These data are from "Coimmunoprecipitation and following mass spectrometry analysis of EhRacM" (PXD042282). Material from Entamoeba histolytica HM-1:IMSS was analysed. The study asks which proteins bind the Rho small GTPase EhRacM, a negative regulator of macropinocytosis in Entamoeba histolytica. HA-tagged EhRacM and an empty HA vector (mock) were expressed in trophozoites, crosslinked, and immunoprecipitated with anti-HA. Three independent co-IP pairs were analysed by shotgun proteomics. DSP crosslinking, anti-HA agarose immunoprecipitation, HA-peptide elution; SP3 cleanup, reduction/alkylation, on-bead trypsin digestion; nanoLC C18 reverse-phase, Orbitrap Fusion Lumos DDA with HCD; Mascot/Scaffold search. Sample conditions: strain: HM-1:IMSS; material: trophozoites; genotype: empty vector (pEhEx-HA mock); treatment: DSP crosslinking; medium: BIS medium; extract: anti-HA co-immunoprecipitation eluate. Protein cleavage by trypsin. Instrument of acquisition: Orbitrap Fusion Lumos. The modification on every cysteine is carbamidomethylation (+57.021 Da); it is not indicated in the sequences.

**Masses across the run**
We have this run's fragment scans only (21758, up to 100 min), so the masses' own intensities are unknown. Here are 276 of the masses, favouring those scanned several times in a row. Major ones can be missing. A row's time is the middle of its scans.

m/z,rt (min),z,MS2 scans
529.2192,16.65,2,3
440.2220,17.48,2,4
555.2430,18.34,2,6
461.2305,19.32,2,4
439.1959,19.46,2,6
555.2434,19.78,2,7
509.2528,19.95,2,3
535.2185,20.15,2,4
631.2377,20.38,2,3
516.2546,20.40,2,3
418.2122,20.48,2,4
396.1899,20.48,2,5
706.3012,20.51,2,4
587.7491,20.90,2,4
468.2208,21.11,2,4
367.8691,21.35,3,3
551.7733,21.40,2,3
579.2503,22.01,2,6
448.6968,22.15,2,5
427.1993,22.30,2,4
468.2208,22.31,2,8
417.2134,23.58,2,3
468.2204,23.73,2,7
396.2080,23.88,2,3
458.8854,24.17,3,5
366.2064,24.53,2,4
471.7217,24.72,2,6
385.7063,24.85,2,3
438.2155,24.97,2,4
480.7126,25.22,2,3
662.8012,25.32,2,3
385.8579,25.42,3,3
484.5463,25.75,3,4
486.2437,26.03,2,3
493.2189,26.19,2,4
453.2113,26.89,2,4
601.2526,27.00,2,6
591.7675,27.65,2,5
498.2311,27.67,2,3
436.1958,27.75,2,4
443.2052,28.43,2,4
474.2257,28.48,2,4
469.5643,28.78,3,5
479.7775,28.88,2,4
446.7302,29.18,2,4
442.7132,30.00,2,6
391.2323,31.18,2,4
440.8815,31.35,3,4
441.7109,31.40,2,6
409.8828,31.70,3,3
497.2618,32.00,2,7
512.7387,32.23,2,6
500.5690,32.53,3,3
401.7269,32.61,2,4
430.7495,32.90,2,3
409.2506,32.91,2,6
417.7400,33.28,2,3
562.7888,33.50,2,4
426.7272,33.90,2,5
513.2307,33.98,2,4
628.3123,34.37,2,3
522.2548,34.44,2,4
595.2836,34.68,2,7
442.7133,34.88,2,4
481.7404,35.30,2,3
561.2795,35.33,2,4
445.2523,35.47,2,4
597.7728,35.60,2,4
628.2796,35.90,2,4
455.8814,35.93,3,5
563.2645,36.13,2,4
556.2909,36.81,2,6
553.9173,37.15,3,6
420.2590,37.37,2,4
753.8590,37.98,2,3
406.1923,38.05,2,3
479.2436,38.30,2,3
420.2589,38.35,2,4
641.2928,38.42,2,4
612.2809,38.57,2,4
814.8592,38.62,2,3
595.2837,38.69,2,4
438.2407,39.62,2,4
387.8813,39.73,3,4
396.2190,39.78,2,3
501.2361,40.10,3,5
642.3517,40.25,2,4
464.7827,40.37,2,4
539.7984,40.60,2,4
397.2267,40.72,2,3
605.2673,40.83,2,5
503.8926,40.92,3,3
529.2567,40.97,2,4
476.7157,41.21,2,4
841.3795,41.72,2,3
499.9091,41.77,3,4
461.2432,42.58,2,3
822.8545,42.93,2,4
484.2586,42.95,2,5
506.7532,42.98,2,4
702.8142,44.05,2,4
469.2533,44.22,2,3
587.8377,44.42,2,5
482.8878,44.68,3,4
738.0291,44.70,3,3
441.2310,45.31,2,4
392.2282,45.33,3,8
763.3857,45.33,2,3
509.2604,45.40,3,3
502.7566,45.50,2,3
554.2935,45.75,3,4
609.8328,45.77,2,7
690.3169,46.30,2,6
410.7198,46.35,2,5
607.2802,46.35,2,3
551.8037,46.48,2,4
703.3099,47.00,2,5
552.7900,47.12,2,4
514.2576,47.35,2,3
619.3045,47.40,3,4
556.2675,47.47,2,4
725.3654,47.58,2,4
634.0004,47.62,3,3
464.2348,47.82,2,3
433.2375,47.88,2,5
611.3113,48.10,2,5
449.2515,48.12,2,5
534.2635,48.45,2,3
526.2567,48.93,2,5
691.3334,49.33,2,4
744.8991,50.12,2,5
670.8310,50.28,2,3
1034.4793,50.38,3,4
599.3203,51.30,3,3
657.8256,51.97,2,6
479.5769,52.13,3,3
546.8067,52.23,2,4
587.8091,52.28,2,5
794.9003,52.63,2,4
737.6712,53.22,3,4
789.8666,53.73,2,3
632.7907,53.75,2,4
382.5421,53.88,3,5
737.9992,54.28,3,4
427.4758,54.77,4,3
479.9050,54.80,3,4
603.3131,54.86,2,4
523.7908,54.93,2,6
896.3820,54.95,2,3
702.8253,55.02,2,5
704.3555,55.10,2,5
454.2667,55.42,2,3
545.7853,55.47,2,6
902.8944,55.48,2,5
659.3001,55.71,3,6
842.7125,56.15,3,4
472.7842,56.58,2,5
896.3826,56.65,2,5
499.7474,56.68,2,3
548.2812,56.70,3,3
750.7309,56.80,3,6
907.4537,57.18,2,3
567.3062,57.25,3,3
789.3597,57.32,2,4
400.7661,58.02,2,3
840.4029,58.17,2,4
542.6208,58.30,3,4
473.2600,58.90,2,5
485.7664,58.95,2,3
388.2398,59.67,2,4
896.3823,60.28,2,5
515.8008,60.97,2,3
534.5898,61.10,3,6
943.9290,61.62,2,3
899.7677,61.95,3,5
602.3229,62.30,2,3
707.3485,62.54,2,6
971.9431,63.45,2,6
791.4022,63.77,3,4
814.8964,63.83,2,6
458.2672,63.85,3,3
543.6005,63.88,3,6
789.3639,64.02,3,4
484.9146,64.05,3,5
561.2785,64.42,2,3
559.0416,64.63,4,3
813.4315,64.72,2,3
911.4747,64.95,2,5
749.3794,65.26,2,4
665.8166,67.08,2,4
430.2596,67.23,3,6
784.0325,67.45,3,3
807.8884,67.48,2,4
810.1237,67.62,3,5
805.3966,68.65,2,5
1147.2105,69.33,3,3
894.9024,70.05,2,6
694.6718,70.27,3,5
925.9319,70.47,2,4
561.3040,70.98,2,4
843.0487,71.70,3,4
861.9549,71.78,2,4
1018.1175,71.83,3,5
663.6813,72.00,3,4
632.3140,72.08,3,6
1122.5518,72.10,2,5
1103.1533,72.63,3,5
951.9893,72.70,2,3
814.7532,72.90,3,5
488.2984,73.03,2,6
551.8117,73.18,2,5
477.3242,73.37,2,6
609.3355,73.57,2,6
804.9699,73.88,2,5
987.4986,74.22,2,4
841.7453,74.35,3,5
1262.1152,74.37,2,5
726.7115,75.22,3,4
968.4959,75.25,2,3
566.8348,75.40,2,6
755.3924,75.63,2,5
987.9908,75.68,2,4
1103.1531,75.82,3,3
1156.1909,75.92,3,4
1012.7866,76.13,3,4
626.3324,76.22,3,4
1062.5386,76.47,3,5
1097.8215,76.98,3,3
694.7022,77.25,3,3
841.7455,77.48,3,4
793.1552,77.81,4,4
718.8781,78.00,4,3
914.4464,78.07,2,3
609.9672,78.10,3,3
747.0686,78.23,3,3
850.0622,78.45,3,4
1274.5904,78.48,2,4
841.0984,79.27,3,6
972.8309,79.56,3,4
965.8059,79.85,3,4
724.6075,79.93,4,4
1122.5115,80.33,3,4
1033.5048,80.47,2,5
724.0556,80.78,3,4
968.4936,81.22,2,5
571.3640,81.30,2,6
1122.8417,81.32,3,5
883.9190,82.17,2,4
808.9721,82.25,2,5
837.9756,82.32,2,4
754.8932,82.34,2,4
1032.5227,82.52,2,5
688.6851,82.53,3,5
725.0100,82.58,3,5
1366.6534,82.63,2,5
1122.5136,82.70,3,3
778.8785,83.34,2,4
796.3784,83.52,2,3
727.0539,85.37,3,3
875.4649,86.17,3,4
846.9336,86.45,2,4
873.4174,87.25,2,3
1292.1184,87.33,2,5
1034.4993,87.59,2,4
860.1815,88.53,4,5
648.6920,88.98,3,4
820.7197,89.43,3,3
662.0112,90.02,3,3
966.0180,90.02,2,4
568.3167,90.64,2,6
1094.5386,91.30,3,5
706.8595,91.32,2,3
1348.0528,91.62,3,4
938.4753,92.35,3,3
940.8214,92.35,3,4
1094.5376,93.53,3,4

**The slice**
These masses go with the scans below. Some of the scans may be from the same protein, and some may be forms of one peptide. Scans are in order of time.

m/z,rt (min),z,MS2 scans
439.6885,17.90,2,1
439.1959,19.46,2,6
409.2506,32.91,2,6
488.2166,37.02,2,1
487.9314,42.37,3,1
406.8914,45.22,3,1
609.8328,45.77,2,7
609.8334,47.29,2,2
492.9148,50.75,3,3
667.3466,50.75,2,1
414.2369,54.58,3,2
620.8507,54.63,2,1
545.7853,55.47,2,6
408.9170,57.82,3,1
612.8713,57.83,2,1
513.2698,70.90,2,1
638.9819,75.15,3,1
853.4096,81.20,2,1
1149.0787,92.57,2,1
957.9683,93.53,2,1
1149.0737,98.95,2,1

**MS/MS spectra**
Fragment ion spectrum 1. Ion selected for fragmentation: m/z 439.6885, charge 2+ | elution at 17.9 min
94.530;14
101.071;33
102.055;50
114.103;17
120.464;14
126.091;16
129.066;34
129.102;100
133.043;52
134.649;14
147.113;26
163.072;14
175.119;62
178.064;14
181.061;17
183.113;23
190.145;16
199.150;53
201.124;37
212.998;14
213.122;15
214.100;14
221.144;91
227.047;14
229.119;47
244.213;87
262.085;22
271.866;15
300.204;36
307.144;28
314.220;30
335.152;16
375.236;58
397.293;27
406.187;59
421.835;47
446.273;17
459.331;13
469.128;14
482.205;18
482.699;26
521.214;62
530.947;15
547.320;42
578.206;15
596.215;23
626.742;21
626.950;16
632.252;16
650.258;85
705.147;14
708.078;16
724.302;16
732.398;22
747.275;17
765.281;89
Suggested sequence: LDEN(+0.98)ACR - 99%
Protein: Grainin 1 (EHI_167300, C4MAF9)
Annotated peaks:
m/z 102.055: imm(E)
m/z 133.043: imm(C(cam))
m/z 175.119: y1
m/z 201.124: a2
m/z 229.119: b2
m/z 335.152: y2
m/z 406.187: y3
m/z 521.214: y4
m/z 632.252: y5-H2O
m/z 650.258: y5
m/z 747.275: y6-H2O
m/z 765.281: y6

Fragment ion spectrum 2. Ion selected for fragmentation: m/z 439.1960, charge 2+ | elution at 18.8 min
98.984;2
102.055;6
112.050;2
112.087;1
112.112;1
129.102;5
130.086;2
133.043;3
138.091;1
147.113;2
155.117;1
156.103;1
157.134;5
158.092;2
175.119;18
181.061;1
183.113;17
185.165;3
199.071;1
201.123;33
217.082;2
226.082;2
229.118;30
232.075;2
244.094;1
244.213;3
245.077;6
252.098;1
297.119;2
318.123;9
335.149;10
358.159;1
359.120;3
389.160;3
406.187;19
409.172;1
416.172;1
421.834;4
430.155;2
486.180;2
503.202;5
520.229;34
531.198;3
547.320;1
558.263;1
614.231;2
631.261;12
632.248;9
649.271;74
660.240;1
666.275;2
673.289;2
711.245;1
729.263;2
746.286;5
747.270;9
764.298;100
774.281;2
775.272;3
Relative to scan 1, the neutral mass is about 0.98 Da lighter. The peaks in common include that scan's b2, y1, y2 and y3. Moved by the same mass: that scan's y4 to 520.229, y5 to 649.271, y6 to 764.298.
Suggested sequence: LDENACR - 99%
Protein: Grainin 1 (EHI_167300, C4MAF9)
Annotated peaks:
m/z 102.055: imm(E)
m/z 112.087: imm(R-NH3)
m/z 133.043: imm(C(cam))
m/z 158.092: y1-NH3
m/z 175.119: y1
m/z 201.123: a2
m/z 217.082: DE-CO internal
m/z 226.082: EN-H2O internal
m/z 229.118: b2
m/z 232.075: AC internal
m/z 244.094: EN internal
m/z 245.077: DE internal
m/z 318.123: y2-NH3
m/z 335.149: y2
m/z 358.159: b3
m/z 359.120: DEN internal
m/z 389.160: y3-NH3
m/z 406.187: y3
m/z 430.155: DENA internal
m/z 503.202: y4-NH3
m/z 520.229: y4
m/z 631.261: y5-H2O
m/z 632.248: y5-NH3
m/z 649.271: y5
m/z 746.286: y6-H2O
m/z 747.270: y6-NH3
m/z 764.298: y6

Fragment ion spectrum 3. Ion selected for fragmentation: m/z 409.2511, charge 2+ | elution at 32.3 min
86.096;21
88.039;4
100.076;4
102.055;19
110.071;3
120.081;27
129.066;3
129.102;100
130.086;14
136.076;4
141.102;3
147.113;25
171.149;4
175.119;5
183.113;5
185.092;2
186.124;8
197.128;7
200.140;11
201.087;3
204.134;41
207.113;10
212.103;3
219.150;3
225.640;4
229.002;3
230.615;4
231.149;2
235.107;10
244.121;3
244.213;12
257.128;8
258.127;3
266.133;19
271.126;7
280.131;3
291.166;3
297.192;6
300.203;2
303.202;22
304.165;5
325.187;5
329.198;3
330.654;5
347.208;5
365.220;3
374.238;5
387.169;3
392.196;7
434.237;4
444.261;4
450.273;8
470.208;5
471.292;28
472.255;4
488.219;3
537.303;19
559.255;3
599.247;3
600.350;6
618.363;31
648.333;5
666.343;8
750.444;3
Suggested sequence: AKFPGGIK - 98%
Protein: Grainin 1 (EHI_167300, C4MAF9)
Annotated peaks:
m/z 86.096: imm(L/I)
m/z 120.081: imm(F)
m/z 129.102: y1-H2O
m/z 130.086: y1-NH3
m/z 147.113: y1
m/z 183.113: b2-NH3
m/z 200.140: b2
m/z 212.103: PGG internal
m/z 325.187: PGGI internal
m/z 329.198: b3-H2O
m/z 347.208: b3
m/z 365.220: y7-NH3^2
m/z 374.238: y4
m/z 444.261: b4
m/z 471.292: y5
m/z 618.363: y6

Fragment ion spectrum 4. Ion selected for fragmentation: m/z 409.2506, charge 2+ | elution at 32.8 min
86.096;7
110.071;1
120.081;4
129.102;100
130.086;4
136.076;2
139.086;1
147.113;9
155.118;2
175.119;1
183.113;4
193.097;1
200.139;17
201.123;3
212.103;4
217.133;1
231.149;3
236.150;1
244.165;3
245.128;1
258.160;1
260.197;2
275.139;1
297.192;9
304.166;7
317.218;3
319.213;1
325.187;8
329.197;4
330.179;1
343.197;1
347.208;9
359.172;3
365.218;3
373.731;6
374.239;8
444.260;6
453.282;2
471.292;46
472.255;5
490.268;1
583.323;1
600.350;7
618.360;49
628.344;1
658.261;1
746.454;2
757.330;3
The same precursor as scan 3. Shared peaks include scan 3's b2, b3, b4, y1, y4, y5 and y6.
Suggested sequence: AKFPGGIK - 99%
Protein: Grainin 1 (EHI_167300, C4MAF9)
Annotated peaks:
m/z 86.096: imm(L/I)
m/z 120.081: imm(F)
m/z 129.102: y1-H2O
m/z 130.086: y1-NH3
m/z 147.113: y1
m/z 183.113: b2-NH3
m/z 200.139: b2
m/z 212.103: PGG internal
m/z 217.133: FP-CO internal
m/z 236.150: y5^2
m/z 245.128: FP internal
m/z 260.197: y2
m/z 317.218: y3
m/z 319.213: a3
m/z 325.187: PGGI internal
m/z 329.197: b3-H2O
m/z 330.179: b3-NH3
m/z 347.208: b3
m/z 359.172: FPGG internal
m/z 365.218: y7-NH3^2
m/z 373.731: y7^2
m/z 374.239: y4
m/z 444.260: b4
m/z 471.292: y5
m/z 618.360: y6
m/z 746.454: y7

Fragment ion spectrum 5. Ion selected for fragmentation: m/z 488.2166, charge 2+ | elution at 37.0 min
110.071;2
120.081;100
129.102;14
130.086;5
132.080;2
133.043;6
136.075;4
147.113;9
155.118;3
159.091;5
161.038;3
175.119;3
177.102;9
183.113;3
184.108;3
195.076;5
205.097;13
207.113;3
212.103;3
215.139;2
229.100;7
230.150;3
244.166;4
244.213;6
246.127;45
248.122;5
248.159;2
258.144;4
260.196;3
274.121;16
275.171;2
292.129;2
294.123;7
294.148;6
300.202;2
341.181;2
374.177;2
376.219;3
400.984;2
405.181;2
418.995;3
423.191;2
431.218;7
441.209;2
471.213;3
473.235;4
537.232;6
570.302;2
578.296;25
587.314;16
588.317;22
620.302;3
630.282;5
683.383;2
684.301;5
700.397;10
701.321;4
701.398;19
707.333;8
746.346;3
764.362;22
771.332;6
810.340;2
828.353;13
Suggested sequence: FGSFNEM(+15.99)K - 99%
Protein: TLDc domain-containing protein (EHI_038560, C4LZP0)
Annotated peaks:
m/z 120.081: imm(F)
m/z 129.102: y1-H2O
m/z 130.086: y1-NH3
m/z 147.113: y1
m/z 177.102: a2
m/z 205.097: b2
m/z 230.150: y2-CH4SO
m/z 274.121: b3-H2O
m/z 292.129: b3
m/z 294.148: y2
m/z 405.181: y3-H2O
m/z 423.191: y3
m/z 473.235: y4-CH4SO
m/z 537.232: y4
m/z 620.302: y5-CH4SO
m/z 684.301: y5
m/z 707.333: y6-CH4SO
m/z 771.332: y6
m/z 810.340: y7-H2O
m/z 828.353: y7

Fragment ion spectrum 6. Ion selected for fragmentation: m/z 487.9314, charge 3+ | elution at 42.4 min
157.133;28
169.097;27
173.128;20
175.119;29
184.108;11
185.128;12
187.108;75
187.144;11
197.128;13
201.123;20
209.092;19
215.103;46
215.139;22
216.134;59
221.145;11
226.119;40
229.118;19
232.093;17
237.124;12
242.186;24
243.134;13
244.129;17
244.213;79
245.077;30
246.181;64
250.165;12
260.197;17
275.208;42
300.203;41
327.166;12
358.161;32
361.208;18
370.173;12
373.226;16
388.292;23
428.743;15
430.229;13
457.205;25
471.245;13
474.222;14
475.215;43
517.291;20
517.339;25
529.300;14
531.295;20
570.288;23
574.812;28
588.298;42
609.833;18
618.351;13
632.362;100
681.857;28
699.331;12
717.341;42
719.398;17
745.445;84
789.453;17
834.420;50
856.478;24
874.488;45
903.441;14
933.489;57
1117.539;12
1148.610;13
Suggested sequence: DKSGSLELDELKK - 99%
Protein: Grainin 1 (EHI_167300, C4MAF9)
Annotated peaks:
m/z 173.128: SL-CO internal
m/z 201.123: SL internal
m/z 215.139: LE-CO internal
m/z 216.134: a2
m/z 226.119: b2-H2O
m/z 229.118: LD internal
m/z 232.093: SGS internal
m/z 242.186: LK internal
m/z 243.134: LE internal
m/z 244.129: b2
m/z 245.077: DE internal
m/z 250.165: y4-H2O^2
m/z 275.208: y2
m/z 358.161: ELD internal
m/z 370.173: b4-H2O
m/z 373.226: y6^2
m/z 388.292: y3
m/z 428.743: y7-H2O^2
m/z 457.205: b5-H2O
m/z 471.245: LELD internal
m/z 475.215: b5
m/z 517.339: y4
m/z 570.288: b6-H2O
m/z 588.298: b6
m/z 609.833: y11^2
m/z 632.362: y5
m/z 699.331: b7-H2O
m/z 717.341: b7
m/z 745.445: y6
m/z 856.478: y7-H2O
m/z 874.488: y7

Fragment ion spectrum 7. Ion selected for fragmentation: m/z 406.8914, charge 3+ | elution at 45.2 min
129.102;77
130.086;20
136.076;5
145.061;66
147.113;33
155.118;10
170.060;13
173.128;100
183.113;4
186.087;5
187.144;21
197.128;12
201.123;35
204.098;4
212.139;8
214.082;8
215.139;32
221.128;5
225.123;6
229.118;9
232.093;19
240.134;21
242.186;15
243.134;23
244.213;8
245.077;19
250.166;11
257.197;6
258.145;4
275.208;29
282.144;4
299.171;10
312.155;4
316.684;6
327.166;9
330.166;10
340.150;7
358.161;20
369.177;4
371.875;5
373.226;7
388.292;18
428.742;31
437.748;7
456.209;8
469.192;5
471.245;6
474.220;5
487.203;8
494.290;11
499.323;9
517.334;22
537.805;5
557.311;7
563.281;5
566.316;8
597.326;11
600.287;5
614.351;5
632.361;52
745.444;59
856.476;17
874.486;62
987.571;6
Compared with scan 6, the neutral mass is about 243.12 Da lighter. Recurring here: that scan's y2, y3, y4, y5, y6, y6^2 and y7. Moved by the same mass: scan 6's b5 to 232.093 (b3 here), b7 to 474.220 (b5 here).
Suggested sequence: SGSLELDELKK - 99%
Protein: Grainin 1 (EHI_167300, C4MAF9)
Annotated peaks:
m/z 129.102: y1-H2O
m/z 130.086: y1-NH3
m/z 145.061: b2
m/z 147.113: y1
m/z 173.128: SL-CO internal
m/z 183.113: SL-H2O internal
m/z 201.123: SL internal
m/z 204.098: a3
m/z 214.082: b3-H2O
m/z 215.139: LE-CO internal
m/z 225.123: LE-H2O internal
m/z 229.118: LD internal
m/z 232.093: b3
m/z 240.134: GSL-H2O internal
m/z 242.186: LK internal
m/z 243.134: LE internal
m/z 245.077: DE internal
m/z 250.166: y4-H2O^2
m/z 257.197: y2-H2O
m/z 258.145: GSL internal
m/z 275.208: y2
m/z 312.155: SLE-H2O internal
m/z 316.684: y5^2
m/z 327.166: b4-H2O
m/z 330.166: SLE internal
m/z 340.150: ELD-H2O internal
m/z 358.161: ELD internal
m/z 373.226: y6^2
m/z 388.292: y3
m/z 428.742: y7-H2O^2
m/z 437.748: y7^2
m/z 456.209: b5-H2O
m/z 471.245: LELD internal
m/z 474.220: b5
m/z 487.203: ELDE internal
m/z 494.290: y8^2
m/z 499.323: y4-H2O
m/z 517.334: y4
m/z 537.805: y9^2
m/z 557.311: y10-H2O^2
m/z 566.316: y10^2
m/z 614.351: y5-H2O
m/z 632.361: y5
m/z 745.444: y6
m/z 856.476: y7-H2O
m/z 874.486: y7
m/z 987.571: y8

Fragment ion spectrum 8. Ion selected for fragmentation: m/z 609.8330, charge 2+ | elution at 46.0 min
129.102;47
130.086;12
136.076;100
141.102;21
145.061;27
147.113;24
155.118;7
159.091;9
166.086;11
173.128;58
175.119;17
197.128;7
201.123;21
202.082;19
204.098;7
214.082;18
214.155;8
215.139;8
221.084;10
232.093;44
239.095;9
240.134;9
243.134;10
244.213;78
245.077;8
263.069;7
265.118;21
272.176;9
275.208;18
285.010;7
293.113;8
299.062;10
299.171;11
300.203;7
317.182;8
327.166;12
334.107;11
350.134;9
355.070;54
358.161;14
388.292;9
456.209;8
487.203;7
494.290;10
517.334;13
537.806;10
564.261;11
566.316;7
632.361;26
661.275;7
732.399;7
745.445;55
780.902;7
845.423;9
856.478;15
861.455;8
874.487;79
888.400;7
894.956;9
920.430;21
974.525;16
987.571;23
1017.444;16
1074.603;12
Same neutral mass as scan 7, at another charge. The peaks in common include that scan's y4, y5, y6, y7, y8, y8^2, y9^2 and y10^2.
Suggested sequence: SGSLELDELKK - 99%
Protein: Grainin 1 (EHI_167300, C4MAF9)
Annotated peaks:
m/z 129.102: y1-H2O
m/z 130.086: y1-NH3
m/z 145.061: b2
m/z 147.113: y1
m/z 204.098: a3
m/z 214.082: b3-H2O
m/z 232.093: b3
m/z 275.208: y2
m/z 327.166: b4-H2O
m/z 358.161: ELD internal
m/z 388.292: y3
m/z 456.209: b5-H2O
m/z 487.203: ELDE internal
m/z 494.290: y8^2
m/z 517.334: y4
m/z 537.806: y9^2
m/z 566.316: y10^2
m/z 632.361: y5
m/z 745.445: y6
m/z 856.478: y7-H2O
m/z 874.487: y7
m/z 987.571: y8
m/z 1074.603: y9

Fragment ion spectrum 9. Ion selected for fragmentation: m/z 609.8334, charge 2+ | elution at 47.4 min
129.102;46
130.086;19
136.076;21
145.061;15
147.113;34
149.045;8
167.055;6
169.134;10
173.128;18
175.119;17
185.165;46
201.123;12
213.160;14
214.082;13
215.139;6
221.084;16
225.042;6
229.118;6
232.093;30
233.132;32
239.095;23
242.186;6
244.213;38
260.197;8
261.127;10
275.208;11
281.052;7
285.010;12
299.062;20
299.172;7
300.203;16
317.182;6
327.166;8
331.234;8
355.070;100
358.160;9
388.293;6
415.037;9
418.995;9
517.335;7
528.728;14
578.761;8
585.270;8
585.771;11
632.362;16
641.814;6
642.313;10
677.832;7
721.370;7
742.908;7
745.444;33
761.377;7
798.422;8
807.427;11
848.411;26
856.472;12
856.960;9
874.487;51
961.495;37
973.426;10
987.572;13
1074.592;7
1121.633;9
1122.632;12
Same neutral mass as scan 7, at another charge, but 2 min later. The peaks in common include scan 7's y1, y2, y3, y4, y5, y6, y7 and y8.
Suggested sequence: SGSLELDELKK - 99%
Protein: Grainin 1 (EHI_167300, C4MAF9)
Annotated peaks:
m/z 129.102: y1-H2O
m/z 130.086: y1-NH3
m/z 145.061: b2
m/z 147.113: y1
m/z 214.082: b3-H2O
m/z 232.093: b3
m/z 275.208: y2
m/z 327.166: b4-H2O
m/z 358.160: ELD internal
m/z 388.293: y3
m/z 517.335: y4
m/z 632.362: y5
m/z 745.444: y6
m/z 856.472: y7-H2O
m/z 874.487: y7
m/z 987.572: y8

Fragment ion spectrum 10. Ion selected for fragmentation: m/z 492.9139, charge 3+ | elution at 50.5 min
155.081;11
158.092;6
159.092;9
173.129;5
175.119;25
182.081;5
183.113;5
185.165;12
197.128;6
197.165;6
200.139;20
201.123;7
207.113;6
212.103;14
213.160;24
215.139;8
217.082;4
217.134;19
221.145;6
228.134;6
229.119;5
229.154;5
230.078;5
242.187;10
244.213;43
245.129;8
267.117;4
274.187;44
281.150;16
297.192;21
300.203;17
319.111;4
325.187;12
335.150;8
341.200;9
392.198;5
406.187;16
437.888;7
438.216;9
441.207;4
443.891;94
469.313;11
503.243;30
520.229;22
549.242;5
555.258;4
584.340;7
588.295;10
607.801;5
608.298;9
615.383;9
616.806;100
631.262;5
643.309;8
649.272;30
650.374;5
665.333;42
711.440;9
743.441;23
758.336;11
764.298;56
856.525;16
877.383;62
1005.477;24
Against scan 2, this peptide measures about 599.34 Da heavier. The peaks in common include that scan's y1, y2, y3, y4, y5 and y6.
Suggested sequence: FPGGIKLDENACR - 99%
Protein: Grainin 1 (EHI_167300, C4MAF9)
Annotated peaks:
m/z 155.081: PG internal
m/z 158.092: y1-NH3
m/z 175.119: y1
m/z 201.123: LD-CO internal
m/z 212.103: PGG internal
m/z 217.134: a2
m/z 228.134: GGI internal
m/z 229.119: LD internal
m/z 242.187: IK internal
m/z 245.129: b2
m/z 325.187: PGGI internal
m/z 335.150: y2
m/z 406.187: y3
m/z 443.891: y12^3
m/z 503.243: y8^2
m/z 520.229: y4
m/z 588.295: y10^2
m/z 607.801: y11-H2O^2
m/z 608.298: y11-NH3^2
m/z 616.806: y11^2
m/z 631.262: y5-H2O
m/z 649.272: y5
m/z 665.333: y12^2
m/z 764.298: y6
m/z 877.383: y7
m/z 1005.477: y8

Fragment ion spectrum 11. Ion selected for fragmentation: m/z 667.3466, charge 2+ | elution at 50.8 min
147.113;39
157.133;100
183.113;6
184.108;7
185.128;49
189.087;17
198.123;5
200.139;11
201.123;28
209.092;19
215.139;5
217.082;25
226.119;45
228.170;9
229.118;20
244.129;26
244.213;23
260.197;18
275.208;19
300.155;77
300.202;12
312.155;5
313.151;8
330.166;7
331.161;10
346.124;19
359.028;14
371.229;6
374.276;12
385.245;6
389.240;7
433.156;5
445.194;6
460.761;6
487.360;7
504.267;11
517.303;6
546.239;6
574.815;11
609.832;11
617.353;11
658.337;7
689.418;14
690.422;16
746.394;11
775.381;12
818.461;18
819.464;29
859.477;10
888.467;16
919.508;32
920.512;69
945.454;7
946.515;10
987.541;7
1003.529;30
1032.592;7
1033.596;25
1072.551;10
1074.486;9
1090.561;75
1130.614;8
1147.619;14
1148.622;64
Relative to scan 6, this peptide measures about 128.09 Da lighter. Recurring here: scan 6's b2. Shifted by that mass: scan 6's y2 to 147.113 (y1 here), y3 to 260.197 (y2 here), y4 to 389.240 (y3 here), y5 to 504.267 (y4 here), y6 to 617.353 (y5 here).
Suggested sequence: DKSGSLELDELK - 99%
Protein: Grainin 1 (EHI_167300, C4MAF9)
Annotated peaks:
m/z 147.113: y1
m/z 226.119: b2-H2O
m/z 244.129: b2
m/z 260.197: y2
m/z 312.155: SLE-H2O internal
m/z 313.151: b3-H2O
m/z 330.166: SLE internal
m/z 331.161: b3
m/z 371.229: y3-H2O
m/z 389.240: y3
m/z 504.267: y4
m/z 609.832: y11^2
m/z 617.353: y5
m/z 658.337: precursor-H2O^2
m/z 746.394: y6
m/z 859.477: y7
m/z 945.454: b9
m/z 946.515: y8
m/z 1003.529: y9
m/z 1072.551: y10-H2O
m/z 1074.486: b10
m/z 1090.561: y10
Another precursor seems to contribute: ALDLTESDIVKK, charge 2, m/z 666.38; its peaks: b2 185.128, y2 275.208, b3 300.155, y3 374.276, y4 487.360, y6 689.418, y7 818.461, y8 919.508, y9 1032.592, y10 1147.619

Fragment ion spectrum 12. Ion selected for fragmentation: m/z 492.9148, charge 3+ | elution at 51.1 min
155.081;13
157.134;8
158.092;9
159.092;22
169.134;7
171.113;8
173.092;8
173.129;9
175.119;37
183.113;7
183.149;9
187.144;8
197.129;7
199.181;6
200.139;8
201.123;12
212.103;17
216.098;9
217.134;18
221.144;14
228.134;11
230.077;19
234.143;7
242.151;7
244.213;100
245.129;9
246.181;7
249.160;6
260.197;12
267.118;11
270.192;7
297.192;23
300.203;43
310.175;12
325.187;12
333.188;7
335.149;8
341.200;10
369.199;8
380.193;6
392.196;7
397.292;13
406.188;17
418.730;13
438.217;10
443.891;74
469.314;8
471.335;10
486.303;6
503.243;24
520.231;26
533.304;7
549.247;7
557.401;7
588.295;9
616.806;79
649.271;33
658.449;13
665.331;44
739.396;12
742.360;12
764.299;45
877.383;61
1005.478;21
Same precursor as scan 10. The peaks in common include scan 10's y6, y7, y8, y8^2, y10^2, y11^2, y12^2 and y12^3.
Suggested sequence: FPGGIKLDENACR - 99%
Protein: Grainin 1 (EHI_167300, C4MAF9)
Annotated peaks:
m/z 158.092: y1-NH3
m/z 175.119: y1
m/z 212.103: PGG internal
m/z 217.134: a2
m/z 228.134: GGI internal
m/z 245.129: b2
m/z 325.187: PGGI internal
m/z 335.149: y2
m/z 406.188: y3
m/z 443.891: y12^3
m/z 503.243: y8^2
m/z 520.231: y4
m/z 588.295: y10^2
m/z 616.806: y11^2
m/z 649.271: y5
m/z 665.331: y12^2
m/z 764.299: y6
m/z 877.383: y7
m/z 1005.478: y8

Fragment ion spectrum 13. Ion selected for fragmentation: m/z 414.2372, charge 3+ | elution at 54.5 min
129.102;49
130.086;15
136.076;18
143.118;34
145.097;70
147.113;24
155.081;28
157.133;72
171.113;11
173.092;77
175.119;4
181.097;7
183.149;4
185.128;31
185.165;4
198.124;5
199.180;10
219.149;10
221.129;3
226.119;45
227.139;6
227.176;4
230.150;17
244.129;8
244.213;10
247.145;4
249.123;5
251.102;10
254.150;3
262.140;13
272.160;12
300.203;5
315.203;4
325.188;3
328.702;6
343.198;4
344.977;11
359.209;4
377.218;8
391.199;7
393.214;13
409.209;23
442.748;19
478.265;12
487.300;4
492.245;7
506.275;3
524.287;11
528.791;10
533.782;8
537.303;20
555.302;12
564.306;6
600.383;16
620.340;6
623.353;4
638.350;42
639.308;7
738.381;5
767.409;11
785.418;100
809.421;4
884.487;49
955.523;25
Suggested sequence: LATAVFTKFDK - 99%
Protein: Grainin 1 (EHI_167300, C4MAF9)
Annotated peaks:
m/z 129.102: y1-H2O
m/z 130.086: y1-NH3
m/z 143.118: AV-CO internal
m/z 145.097: AT-CO internal
m/z 147.113: y1
m/z 155.081: AT-H2O internal
m/z 157.133: a2
m/z 171.113: AV internal
m/z 173.092: AT internal
m/z 185.128: b2
m/z 219.149: VF-CO internal
m/z 221.129: FT-CO internal
m/z 230.150: TK internal
m/z 244.129: y2-H2O
m/z 247.145: VF internal
m/z 249.123: FT internal
m/z 254.150: TAV-H2O internal
m/z 262.140: y2
m/z 272.160: TAV internal
m/z 343.198: ATAV internal
m/z 359.209: FTK-H2O internal
m/z 377.218: FTK internal
m/z 391.199: y3-H2O
m/z 393.214: y6^2
m/z 409.209: y3
m/z 442.748: y7^2
m/z 478.265: y8^2
m/z 492.245: TKFD internal
m/z 524.287: FTKF internal
m/z 528.791: y9^2
m/z 537.303: y4
m/z 555.302: y10-H2O^2
m/z 564.306: y10^2
m/z 620.340: y5-H2O
m/z 638.350: y5
m/z 767.409: y6-H2O
m/z 785.418: y6
m/z 884.487: y7
m/z 955.523: y8

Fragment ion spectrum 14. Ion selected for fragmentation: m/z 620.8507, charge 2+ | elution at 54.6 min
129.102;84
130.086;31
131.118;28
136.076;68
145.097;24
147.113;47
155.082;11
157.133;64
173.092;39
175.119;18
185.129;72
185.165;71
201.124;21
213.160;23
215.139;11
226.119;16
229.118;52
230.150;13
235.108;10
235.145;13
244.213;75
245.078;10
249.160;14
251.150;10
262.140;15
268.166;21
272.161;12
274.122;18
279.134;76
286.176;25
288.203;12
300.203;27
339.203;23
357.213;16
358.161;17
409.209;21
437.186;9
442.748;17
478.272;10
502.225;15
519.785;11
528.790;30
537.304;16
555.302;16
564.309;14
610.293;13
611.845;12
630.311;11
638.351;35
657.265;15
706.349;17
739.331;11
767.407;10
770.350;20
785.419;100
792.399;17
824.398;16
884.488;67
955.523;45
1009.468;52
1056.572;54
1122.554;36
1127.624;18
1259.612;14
The same neutral mass as scan 13, in a different charge state and at about the same time. Recurring here: scan 13's y4, y5, y6, y7, y7^2, y8, y9^2 and y10^2.
Suggested sequence: LATAVFTKFDK - 99%
Protein: Grainin 1 (EHI_167300, C4MAF9)
Annotated peaks:
m/z 129.102: y1-H2O
m/z 130.086: y1-NH3
m/z 145.097: AT-CO internal
m/z 147.113: y1
m/z 155.082: AT-H2O internal
m/z 157.133: a2
m/z 173.092: AT internal
m/z 185.129: b2
m/z 230.150: TK internal
m/z 262.140: y2
m/z 268.166: b3-H2O
m/z 272.161: TAV internal
m/z 286.176: b3
m/z 339.203: b4-H2O
m/z 357.213: b4
m/z 409.209: y3
m/z 442.748: y7^2
m/z 519.785: y9-H2O^2
m/z 528.790: y9^2
m/z 537.304: y4
m/z 555.302: y10-H2O^2
m/z 564.309: y10^2
m/z 611.845: precursor-H2O^2
m/z 638.351: y5
m/z 767.407: y6-H2O
m/z 785.419: y6
m/z 884.488: y7
m/z 955.523: y8
m/z 1056.572: y9
Another precursor seems to contribute: IVAGM(+15.99)LHLGNVEYSQGR, charge 3, m/z 620.65; its peaks: y1 175.119, b2 213.160, y5 610.293, y9 1009.468, y10 1122.554, y11 1259.612

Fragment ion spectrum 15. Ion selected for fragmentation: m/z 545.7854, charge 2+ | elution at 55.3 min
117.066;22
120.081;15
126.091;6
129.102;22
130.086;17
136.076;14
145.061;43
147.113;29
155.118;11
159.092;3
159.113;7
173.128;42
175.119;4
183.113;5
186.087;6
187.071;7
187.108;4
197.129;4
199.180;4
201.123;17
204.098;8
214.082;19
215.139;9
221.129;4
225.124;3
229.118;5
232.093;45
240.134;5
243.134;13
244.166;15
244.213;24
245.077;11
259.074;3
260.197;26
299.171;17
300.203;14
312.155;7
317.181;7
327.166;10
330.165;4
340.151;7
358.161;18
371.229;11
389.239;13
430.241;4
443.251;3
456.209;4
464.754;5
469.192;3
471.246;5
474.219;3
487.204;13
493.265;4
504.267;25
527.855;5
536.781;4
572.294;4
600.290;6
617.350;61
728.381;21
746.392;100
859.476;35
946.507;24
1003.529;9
Against scan 8, the neutral mass is about 128.10 Da lighter. Recurring here: that scan's b2, b3 and y1. Shifted by that mass: scan 8's y3 to 260.197 (y2 here), y4 to 389.239 (y3 here), y5 to 504.267 (y4 here), y6 to 617.350 (y5 here), y7 to 746.392 (y6 here).
Suggested sequence: SGSLELDELK - 99%
Protein: Grainin 1 (EHI_167300, C4MAF9)
Annotated peaks:
m/z 117.066: a2
m/z 129.102: y1-H2O
m/z 130.086: y1-NH3
m/z 145.061: b2
m/z 147.113: y1
m/z 173.128: SL-CO internal
m/z 183.113: SL-H2O internal
m/z 201.123: SL internal
m/z 204.098: a3
m/z 214.082: b3-H2O
m/z 215.139: LE-CO internal
m/z 225.124: LE-H2O internal
m/z 229.118: LD internal
m/z 232.093: b3
m/z 243.134: LE internal
m/z 245.077: DE internal
m/z 260.197: y2
m/z 312.155: SLE-H2O internal
m/z 327.166: b4-H2O
m/z 330.165: SLE internal
m/z 340.151: ELD-H2O internal
m/z 358.161: ELD internal
m/z 371.229: y3-H2O
m/z 389.239: y3
m/z 430.241: y7^2
m/z 443.251: SLEL internal
m/z 456.209: b5-H2O
m/z 464.754: y8-H2O^2
m/z 471.246: LELD internal
m/z 474.219: b5
m/z 487.204: ELDE internal
m/z 493.265: y9-H2O^2
m/z 504.267: y4
m/z 536.781: precursor-H2O^2
m/z 617.350: y5
m/z 728.381: y6-H2O
m/z 746.392: y6
m/z 859.476: y7
m/z 946.507: y8
m/z 1003.529: y9

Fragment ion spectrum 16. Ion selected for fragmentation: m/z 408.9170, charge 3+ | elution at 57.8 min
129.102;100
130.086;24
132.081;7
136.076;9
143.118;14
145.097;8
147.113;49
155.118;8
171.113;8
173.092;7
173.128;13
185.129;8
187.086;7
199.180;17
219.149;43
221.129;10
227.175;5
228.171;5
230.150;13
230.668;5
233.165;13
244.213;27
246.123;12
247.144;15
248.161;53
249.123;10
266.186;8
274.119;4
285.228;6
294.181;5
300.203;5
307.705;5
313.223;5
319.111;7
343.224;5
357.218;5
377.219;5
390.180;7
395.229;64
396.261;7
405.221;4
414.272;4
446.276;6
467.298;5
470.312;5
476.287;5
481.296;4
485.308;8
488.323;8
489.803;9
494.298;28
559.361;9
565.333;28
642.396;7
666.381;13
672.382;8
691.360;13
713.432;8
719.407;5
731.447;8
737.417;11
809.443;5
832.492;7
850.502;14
Suggested sequence: FVKLATAVFTK - 99%
Protein: Grainin 1 (EHI_167300, C4MAF9)
Annotated peaks:
m/z 129.102: y1-H2O
m/z 130.086: y1-NH3
m/z 143.118: AV-CO internal
m/z 145.097: AT-CO internal
m/z 147.113: y1
m/z 171.113: AV internal
m/z 173.092: AT internal
m/z 185.129: LA internal
m/z 219.149: a2
m/z 221.129: FT-CO internal
m/z 228.171: VK internal
m/z 230.150: y2-H2O
m/z 247.144: b2
m/z 248.161: y2
m/z 249.123: FT internal
m/z 313.223: KLA internal
m/z 357.218: b7-H2O^2
m/z 377.219: y3-H2O
m/z 395.229: y3
m/z 414.272: KLAT internal
m/z 470.312: b4-H2O
m/z 476.287: y4-H2O
m/z 488.323: b4
m/z 489.803: y9^2
m/z 494.298: y4
m/z 559.361: b5
m/z 565.333: y5
m/z 642.396: b6-H2O
m/z 666.381: y6
m/z 713.432: b7-H2O
m/z 719.407: y7-H2O
m/z 731.447: b7
m/z 737.417: y7
m/z 832.492: y8-H2O
m/z 850.502: y8

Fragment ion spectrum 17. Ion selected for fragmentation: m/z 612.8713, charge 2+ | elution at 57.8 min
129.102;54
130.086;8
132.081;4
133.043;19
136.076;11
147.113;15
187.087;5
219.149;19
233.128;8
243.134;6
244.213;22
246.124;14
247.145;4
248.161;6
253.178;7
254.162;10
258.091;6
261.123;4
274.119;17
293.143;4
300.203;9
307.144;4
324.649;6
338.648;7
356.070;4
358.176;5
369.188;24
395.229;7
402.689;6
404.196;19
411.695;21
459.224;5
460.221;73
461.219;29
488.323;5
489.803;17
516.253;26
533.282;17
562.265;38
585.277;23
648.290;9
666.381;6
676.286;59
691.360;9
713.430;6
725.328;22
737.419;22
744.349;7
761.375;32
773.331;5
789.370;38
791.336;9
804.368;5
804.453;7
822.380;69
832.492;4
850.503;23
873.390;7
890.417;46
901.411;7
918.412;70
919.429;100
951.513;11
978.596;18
Same neutral mass as scan 16, at another charge and at about the same time. The peaks in common include scan 16's b4, y1, y2, y3, y6, y7, y8 and y9^2.
Suggested sequence: FVKLATAVFTK - 90%
Protein: Grainin 1 (EHI_167300, C4MAF9)
Annotated peaks:
m/z 129.102: y1-H2O
m/z 130.086: y1-NH3
m/z 147.113: y1
m/z 219.149: a2
m/z 247.145: b2
m/z 248.161: y2
m/z 395.229: y3
m/z 488.323: b4
m/z 489.803: y9^2
m/z 666.381: y6
m/z 713.430: b7-H2O
m/z 737.419: y7
m/z 832.492: y8-H2O
m/z 850.503: y8
m/z 978.596: y9

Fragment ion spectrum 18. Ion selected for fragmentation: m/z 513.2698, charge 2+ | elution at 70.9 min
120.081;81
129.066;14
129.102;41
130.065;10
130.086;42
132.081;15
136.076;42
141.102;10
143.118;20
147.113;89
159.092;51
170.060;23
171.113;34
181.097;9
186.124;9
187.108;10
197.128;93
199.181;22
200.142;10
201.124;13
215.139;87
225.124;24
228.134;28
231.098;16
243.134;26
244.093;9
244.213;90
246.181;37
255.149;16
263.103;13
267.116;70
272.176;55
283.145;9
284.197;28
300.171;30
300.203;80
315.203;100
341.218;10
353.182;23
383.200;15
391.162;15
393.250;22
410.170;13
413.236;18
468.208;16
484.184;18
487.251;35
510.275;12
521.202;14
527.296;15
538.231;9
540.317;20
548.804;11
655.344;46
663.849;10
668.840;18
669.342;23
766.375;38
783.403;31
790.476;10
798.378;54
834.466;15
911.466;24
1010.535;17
Suggested sequence: ELQDFFVK - 99%
Protein: Grainin 1 (EHI_167300, C4MAF9)
Annotated peaks:
m/z 120.081: imm(F)
m/z 129.102: y1-H2O
m/z 130.086: y1-NH3
m/z 147.113: y1
m/z 215.139: a2
m/z 225.124: b2-H2O
m/z 243.134: b2
m/z 246.181: y2
m/z 353.182: b3-H2O
m/z 383.200: y6-H2O^2
m/z 391.162: QDF internal
m/z 393.250: y3
m/z 410.170: DFF internal
m/z 468.208: b4-H2O
m/z 538.231: QDFF internal
m/z 540.317: y4
m/z 655.344: y5
m/z 766.375: y6-NH3
m/z 783.403: y6

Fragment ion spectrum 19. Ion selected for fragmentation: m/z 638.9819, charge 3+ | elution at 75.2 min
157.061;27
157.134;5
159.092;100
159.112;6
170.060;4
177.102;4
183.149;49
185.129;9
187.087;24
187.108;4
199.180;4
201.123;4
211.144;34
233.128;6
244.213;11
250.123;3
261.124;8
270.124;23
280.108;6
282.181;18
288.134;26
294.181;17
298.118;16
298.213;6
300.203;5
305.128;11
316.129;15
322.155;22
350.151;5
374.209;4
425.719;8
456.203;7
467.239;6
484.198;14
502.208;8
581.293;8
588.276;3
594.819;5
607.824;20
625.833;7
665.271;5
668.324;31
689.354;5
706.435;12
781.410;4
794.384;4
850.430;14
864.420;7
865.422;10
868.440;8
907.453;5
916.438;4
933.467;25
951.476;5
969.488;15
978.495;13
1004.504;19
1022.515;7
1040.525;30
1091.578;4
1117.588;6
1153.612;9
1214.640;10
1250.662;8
Suggested sequence: EWWYPLATSISGTEFK - 99%
Protein: Grainin 1 (EHI_167300, C4MAF9)
Annotated peaks:
m/z 157.134: LA-CO internal
m/z 159.092: imm(W)
m/z 183.149: PL-CO internal
m/z 185.129: LA internal
m/z 201.123: SI internal
m/z 211.144: PL internal
m/z 233.128: YP-CO internal
m/z 261.124: YP internal
m/z 282.181: PLA internal
m/z 288.134: a2
m/z 294.181: y2
m/z 298.118: b2-H2O
m/z 316.129: b2
m/z 322.155: WY-CO internal
m/z 350.151: WY internal
m/z 374.209: YPL internal
m/z 425.719: y8-H2O^2
m/z 484.198: b3-H2O
m/z 502.208: b3
m/z 581.293: y5
m/z 625.833: y12^2
m/z 665.271: b4
m/z 668.324: y6
m/z 781.410: y7
m/z 850.430: y8-H2O
m/z 868.440: y8
m/z 951.476: y9-H2O
m/z 969.488: y9
m/z 1022.515: y10-H2O
m/z 1040.525: y10
m/z 1153.612: y11
m/z 1250.662: y12

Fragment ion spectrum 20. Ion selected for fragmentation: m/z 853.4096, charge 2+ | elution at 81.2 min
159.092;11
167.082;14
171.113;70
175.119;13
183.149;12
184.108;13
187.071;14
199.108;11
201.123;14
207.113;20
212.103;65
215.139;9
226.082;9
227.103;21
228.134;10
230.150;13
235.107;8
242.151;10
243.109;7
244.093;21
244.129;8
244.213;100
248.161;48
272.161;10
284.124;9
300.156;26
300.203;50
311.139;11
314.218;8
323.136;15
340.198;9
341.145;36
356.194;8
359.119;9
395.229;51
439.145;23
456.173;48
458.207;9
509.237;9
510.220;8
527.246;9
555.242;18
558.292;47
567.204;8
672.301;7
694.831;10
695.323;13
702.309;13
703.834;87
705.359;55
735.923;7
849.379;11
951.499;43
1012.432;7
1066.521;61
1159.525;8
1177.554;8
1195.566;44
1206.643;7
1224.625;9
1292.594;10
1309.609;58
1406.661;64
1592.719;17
Suggested sequence: IGEPNEDVFFYFTK - 99%
Protein: TLDc domain-containing protein (EHI_038560, C4LZP0)
Annotated peaks:
m/z 171.113: b2
m/z 184.108: PN-CO internal
m/z 187.071: GE internal
m/z 199.108: EP-CO internal
m/z 212.103: PN internal
m/z 226.082: NE-H2O internal
m/z 227.103: EP internal
m/z 230.150: y2-H2O
m/z 244.093: NE internal
m/z 248.161: y2
m/z 272.161: a3
m/z 284.124: GEP internal
m/z 300.156: b3
m/z 311.139: FY internal
m/z 323.136: EPN-H2O internal
m/z 341.145: EPN internal
m/z 359.119: NED internal
m/z 395.229: y3
m/z 456.173: PNED internal
m/z 458.207: FFY internal
m/z 509.237: DVFF internal
m/z 555.242: PNEDV internal
m/z 558.292: y4
m/z 694.831: y11-H2O^2
m/z 695.323: y11-NH3^2
m/z 702.309: PNEDVF internal
m/z 703.834: y11^2
m/z 705.359: y5
m/z 951.499: y7
m/z 1066.521: y8
m/z 1177.554: y9-H2O
m/z 1195.566: y9
m/z 1292.594: y10-NH3
m/z 1309.609: y10
m/z 1406.661: y11
m/z 1592.719: y13

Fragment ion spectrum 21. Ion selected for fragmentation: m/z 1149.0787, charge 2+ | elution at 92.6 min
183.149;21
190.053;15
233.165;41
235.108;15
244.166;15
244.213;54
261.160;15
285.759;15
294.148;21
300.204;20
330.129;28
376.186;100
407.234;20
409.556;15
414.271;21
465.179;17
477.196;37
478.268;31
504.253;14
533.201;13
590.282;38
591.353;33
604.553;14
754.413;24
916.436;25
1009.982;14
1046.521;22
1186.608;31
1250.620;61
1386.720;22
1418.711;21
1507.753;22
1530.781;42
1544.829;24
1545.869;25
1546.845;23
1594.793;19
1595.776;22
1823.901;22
Suggested sequence: IFDVDLSGSIGFYEYLALM(+15.99)K - 99%
Protein: Grainin 1 (EHI_167300, C4MAF9)
Annotated peaks:
m/z 233.165: a2
m/z 261.160: b2
m/z 294.148: y2
m/z 330.129: DVD internal
m/z 376.186: b3
m/z 407.234: y3
m/z 414.271: y4-CH4SO
m/z 477.196: FDVD internal
m/z 478.268: y4
m/z 590.282: b5
m/z 591.353: y5
m/z 754.413: y6
m/z 916.436: b9-H2O
m/z 1009.982: y18-H2O^2
m/z 1046.521: y8
m/z 1186.608: y10-CH4SO
m/z 1250.620: y10
m/z 1507.753: y13
m/z 1530.781: y14-CH4SO
m/z 1594.793: y14

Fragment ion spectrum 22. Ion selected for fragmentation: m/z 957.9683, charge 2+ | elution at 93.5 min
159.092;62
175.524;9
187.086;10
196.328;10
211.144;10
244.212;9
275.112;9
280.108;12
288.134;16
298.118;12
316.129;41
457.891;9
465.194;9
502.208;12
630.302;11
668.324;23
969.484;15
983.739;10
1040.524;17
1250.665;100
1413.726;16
Same neutral mass as scan 19, at another charge, but 18 min later. The peaks in common include that scan's b2, b3, y6, y9, y10 and y12.
Suggested sequence: EWWYPLATSISGTEFK - 90%
Protein: Grainin 1 (EHI_167300, C4MAF9)
Annotated peaks:
m/z 159.092: imm(W)
m/z 211.144: PL internal
m/z 288.134: a2
m/z 298.118: b2-H2O
m/z 316.129: b2
m/z 502.208: b3
m/z 668.324: y6
m/z 969.484: y9
m/z 1040.524: y10
m/z 1250.665: y12
m/z 1413.726: y13

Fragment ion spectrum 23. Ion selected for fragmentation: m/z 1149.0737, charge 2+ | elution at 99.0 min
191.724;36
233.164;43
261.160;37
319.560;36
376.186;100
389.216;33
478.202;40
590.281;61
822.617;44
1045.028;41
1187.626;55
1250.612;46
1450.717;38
The same precursor as scan 21, but 6 min later. The peaks in common include scan 21's b2, b3, b5 and y10.
Suggested sequence: IFDVDLSGSIGFYEYLALM(+15.99)K - 90%
Protein: Grainin 1 (EHI_167300, C4MAF9)
Annotated peaks:
m/z 233.164: a2
m/z 261.160: b2
m/z 376.186: b3
m/z 590.281: b5
m/z 1250.612: y10
m/z 1450.717: y12

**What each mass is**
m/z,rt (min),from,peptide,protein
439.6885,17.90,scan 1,LDEN(+0.98)ACR,Grainin 1 (C4MAF9)
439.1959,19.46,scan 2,LDENACR,Grainin 1 (C4MAF9)
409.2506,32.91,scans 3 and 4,AKFPGGIK,Grainin 1 (C4MAF9)
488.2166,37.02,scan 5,FGSFNEM(+15.99)K,TLDc domain-containing protein (C4LZP0)
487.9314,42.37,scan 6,DKSGSLELDELKK,Grainin 1 (C4MAF9)
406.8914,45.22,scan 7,SGSLELDELKK,Grainin 1 (C4MAF9)
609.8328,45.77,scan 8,SGSLELDELKK,Grainin 1 (C4MAF9)
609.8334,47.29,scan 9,SGSLELDELKK,Grainin 1 (C4MAF9)
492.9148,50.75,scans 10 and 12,FPGGIKLDENACR,Grainin 1 (C4MAF9)
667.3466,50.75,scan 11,DKSGSLELDELK,Grainin 1 (C4MAF9)
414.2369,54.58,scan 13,LATAVFTKFDK,Grainin 1 (C4MAF9)
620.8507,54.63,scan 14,LATAVFTKFDK,Grainin 1 (C4MAF9)
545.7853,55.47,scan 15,SGSLELDELK,Grainin 1 (C4MAF9)
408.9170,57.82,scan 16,FVKLATAVFTK,Grainin 1 (C4MAF9)
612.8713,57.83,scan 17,FVKLATAVFTK,Grainin 1 (C4MAF9)
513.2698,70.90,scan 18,ELQDFFVK,Grainin 1 (C4MAF9)
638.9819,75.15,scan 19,EWWYPLATSISGTEFK,Grainin 1 (C4MAF9)
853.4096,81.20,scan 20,IGEPNEDVFFYFTK,TLDc domain-containing protein (C4LZP0)
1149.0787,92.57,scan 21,IFDVDLSGSIGFYEYLALM(+15.99)K,Grainin 1 (C4MAF9)
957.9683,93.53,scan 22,EWWYPLATSISGTEFK,Grainin 1 (C4MAF9)
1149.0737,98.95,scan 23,IFDVDLSGSIGFYEYLALM(+15.99)K,Grainin 1 (C4MAF9)

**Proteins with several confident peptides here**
- Scans 1, 2, 3, 4, 6, 7, 8, 9, 10, 11, 12, 13, 14, 15, 16, 17, 18, 19, 21, 22 and 23: 12 peptides of Grainin 1 (EHI_167300, C4MAF9). These scans cover residues 31-54, 58-85 and 90-123 of its 215 residues.
- Scans 5 and 20: 2 peptides of TLDc domain-containing protein (EHI_038560, C4LZP0). These scans cover residues 85-92 and 293-306 of its 356 residues.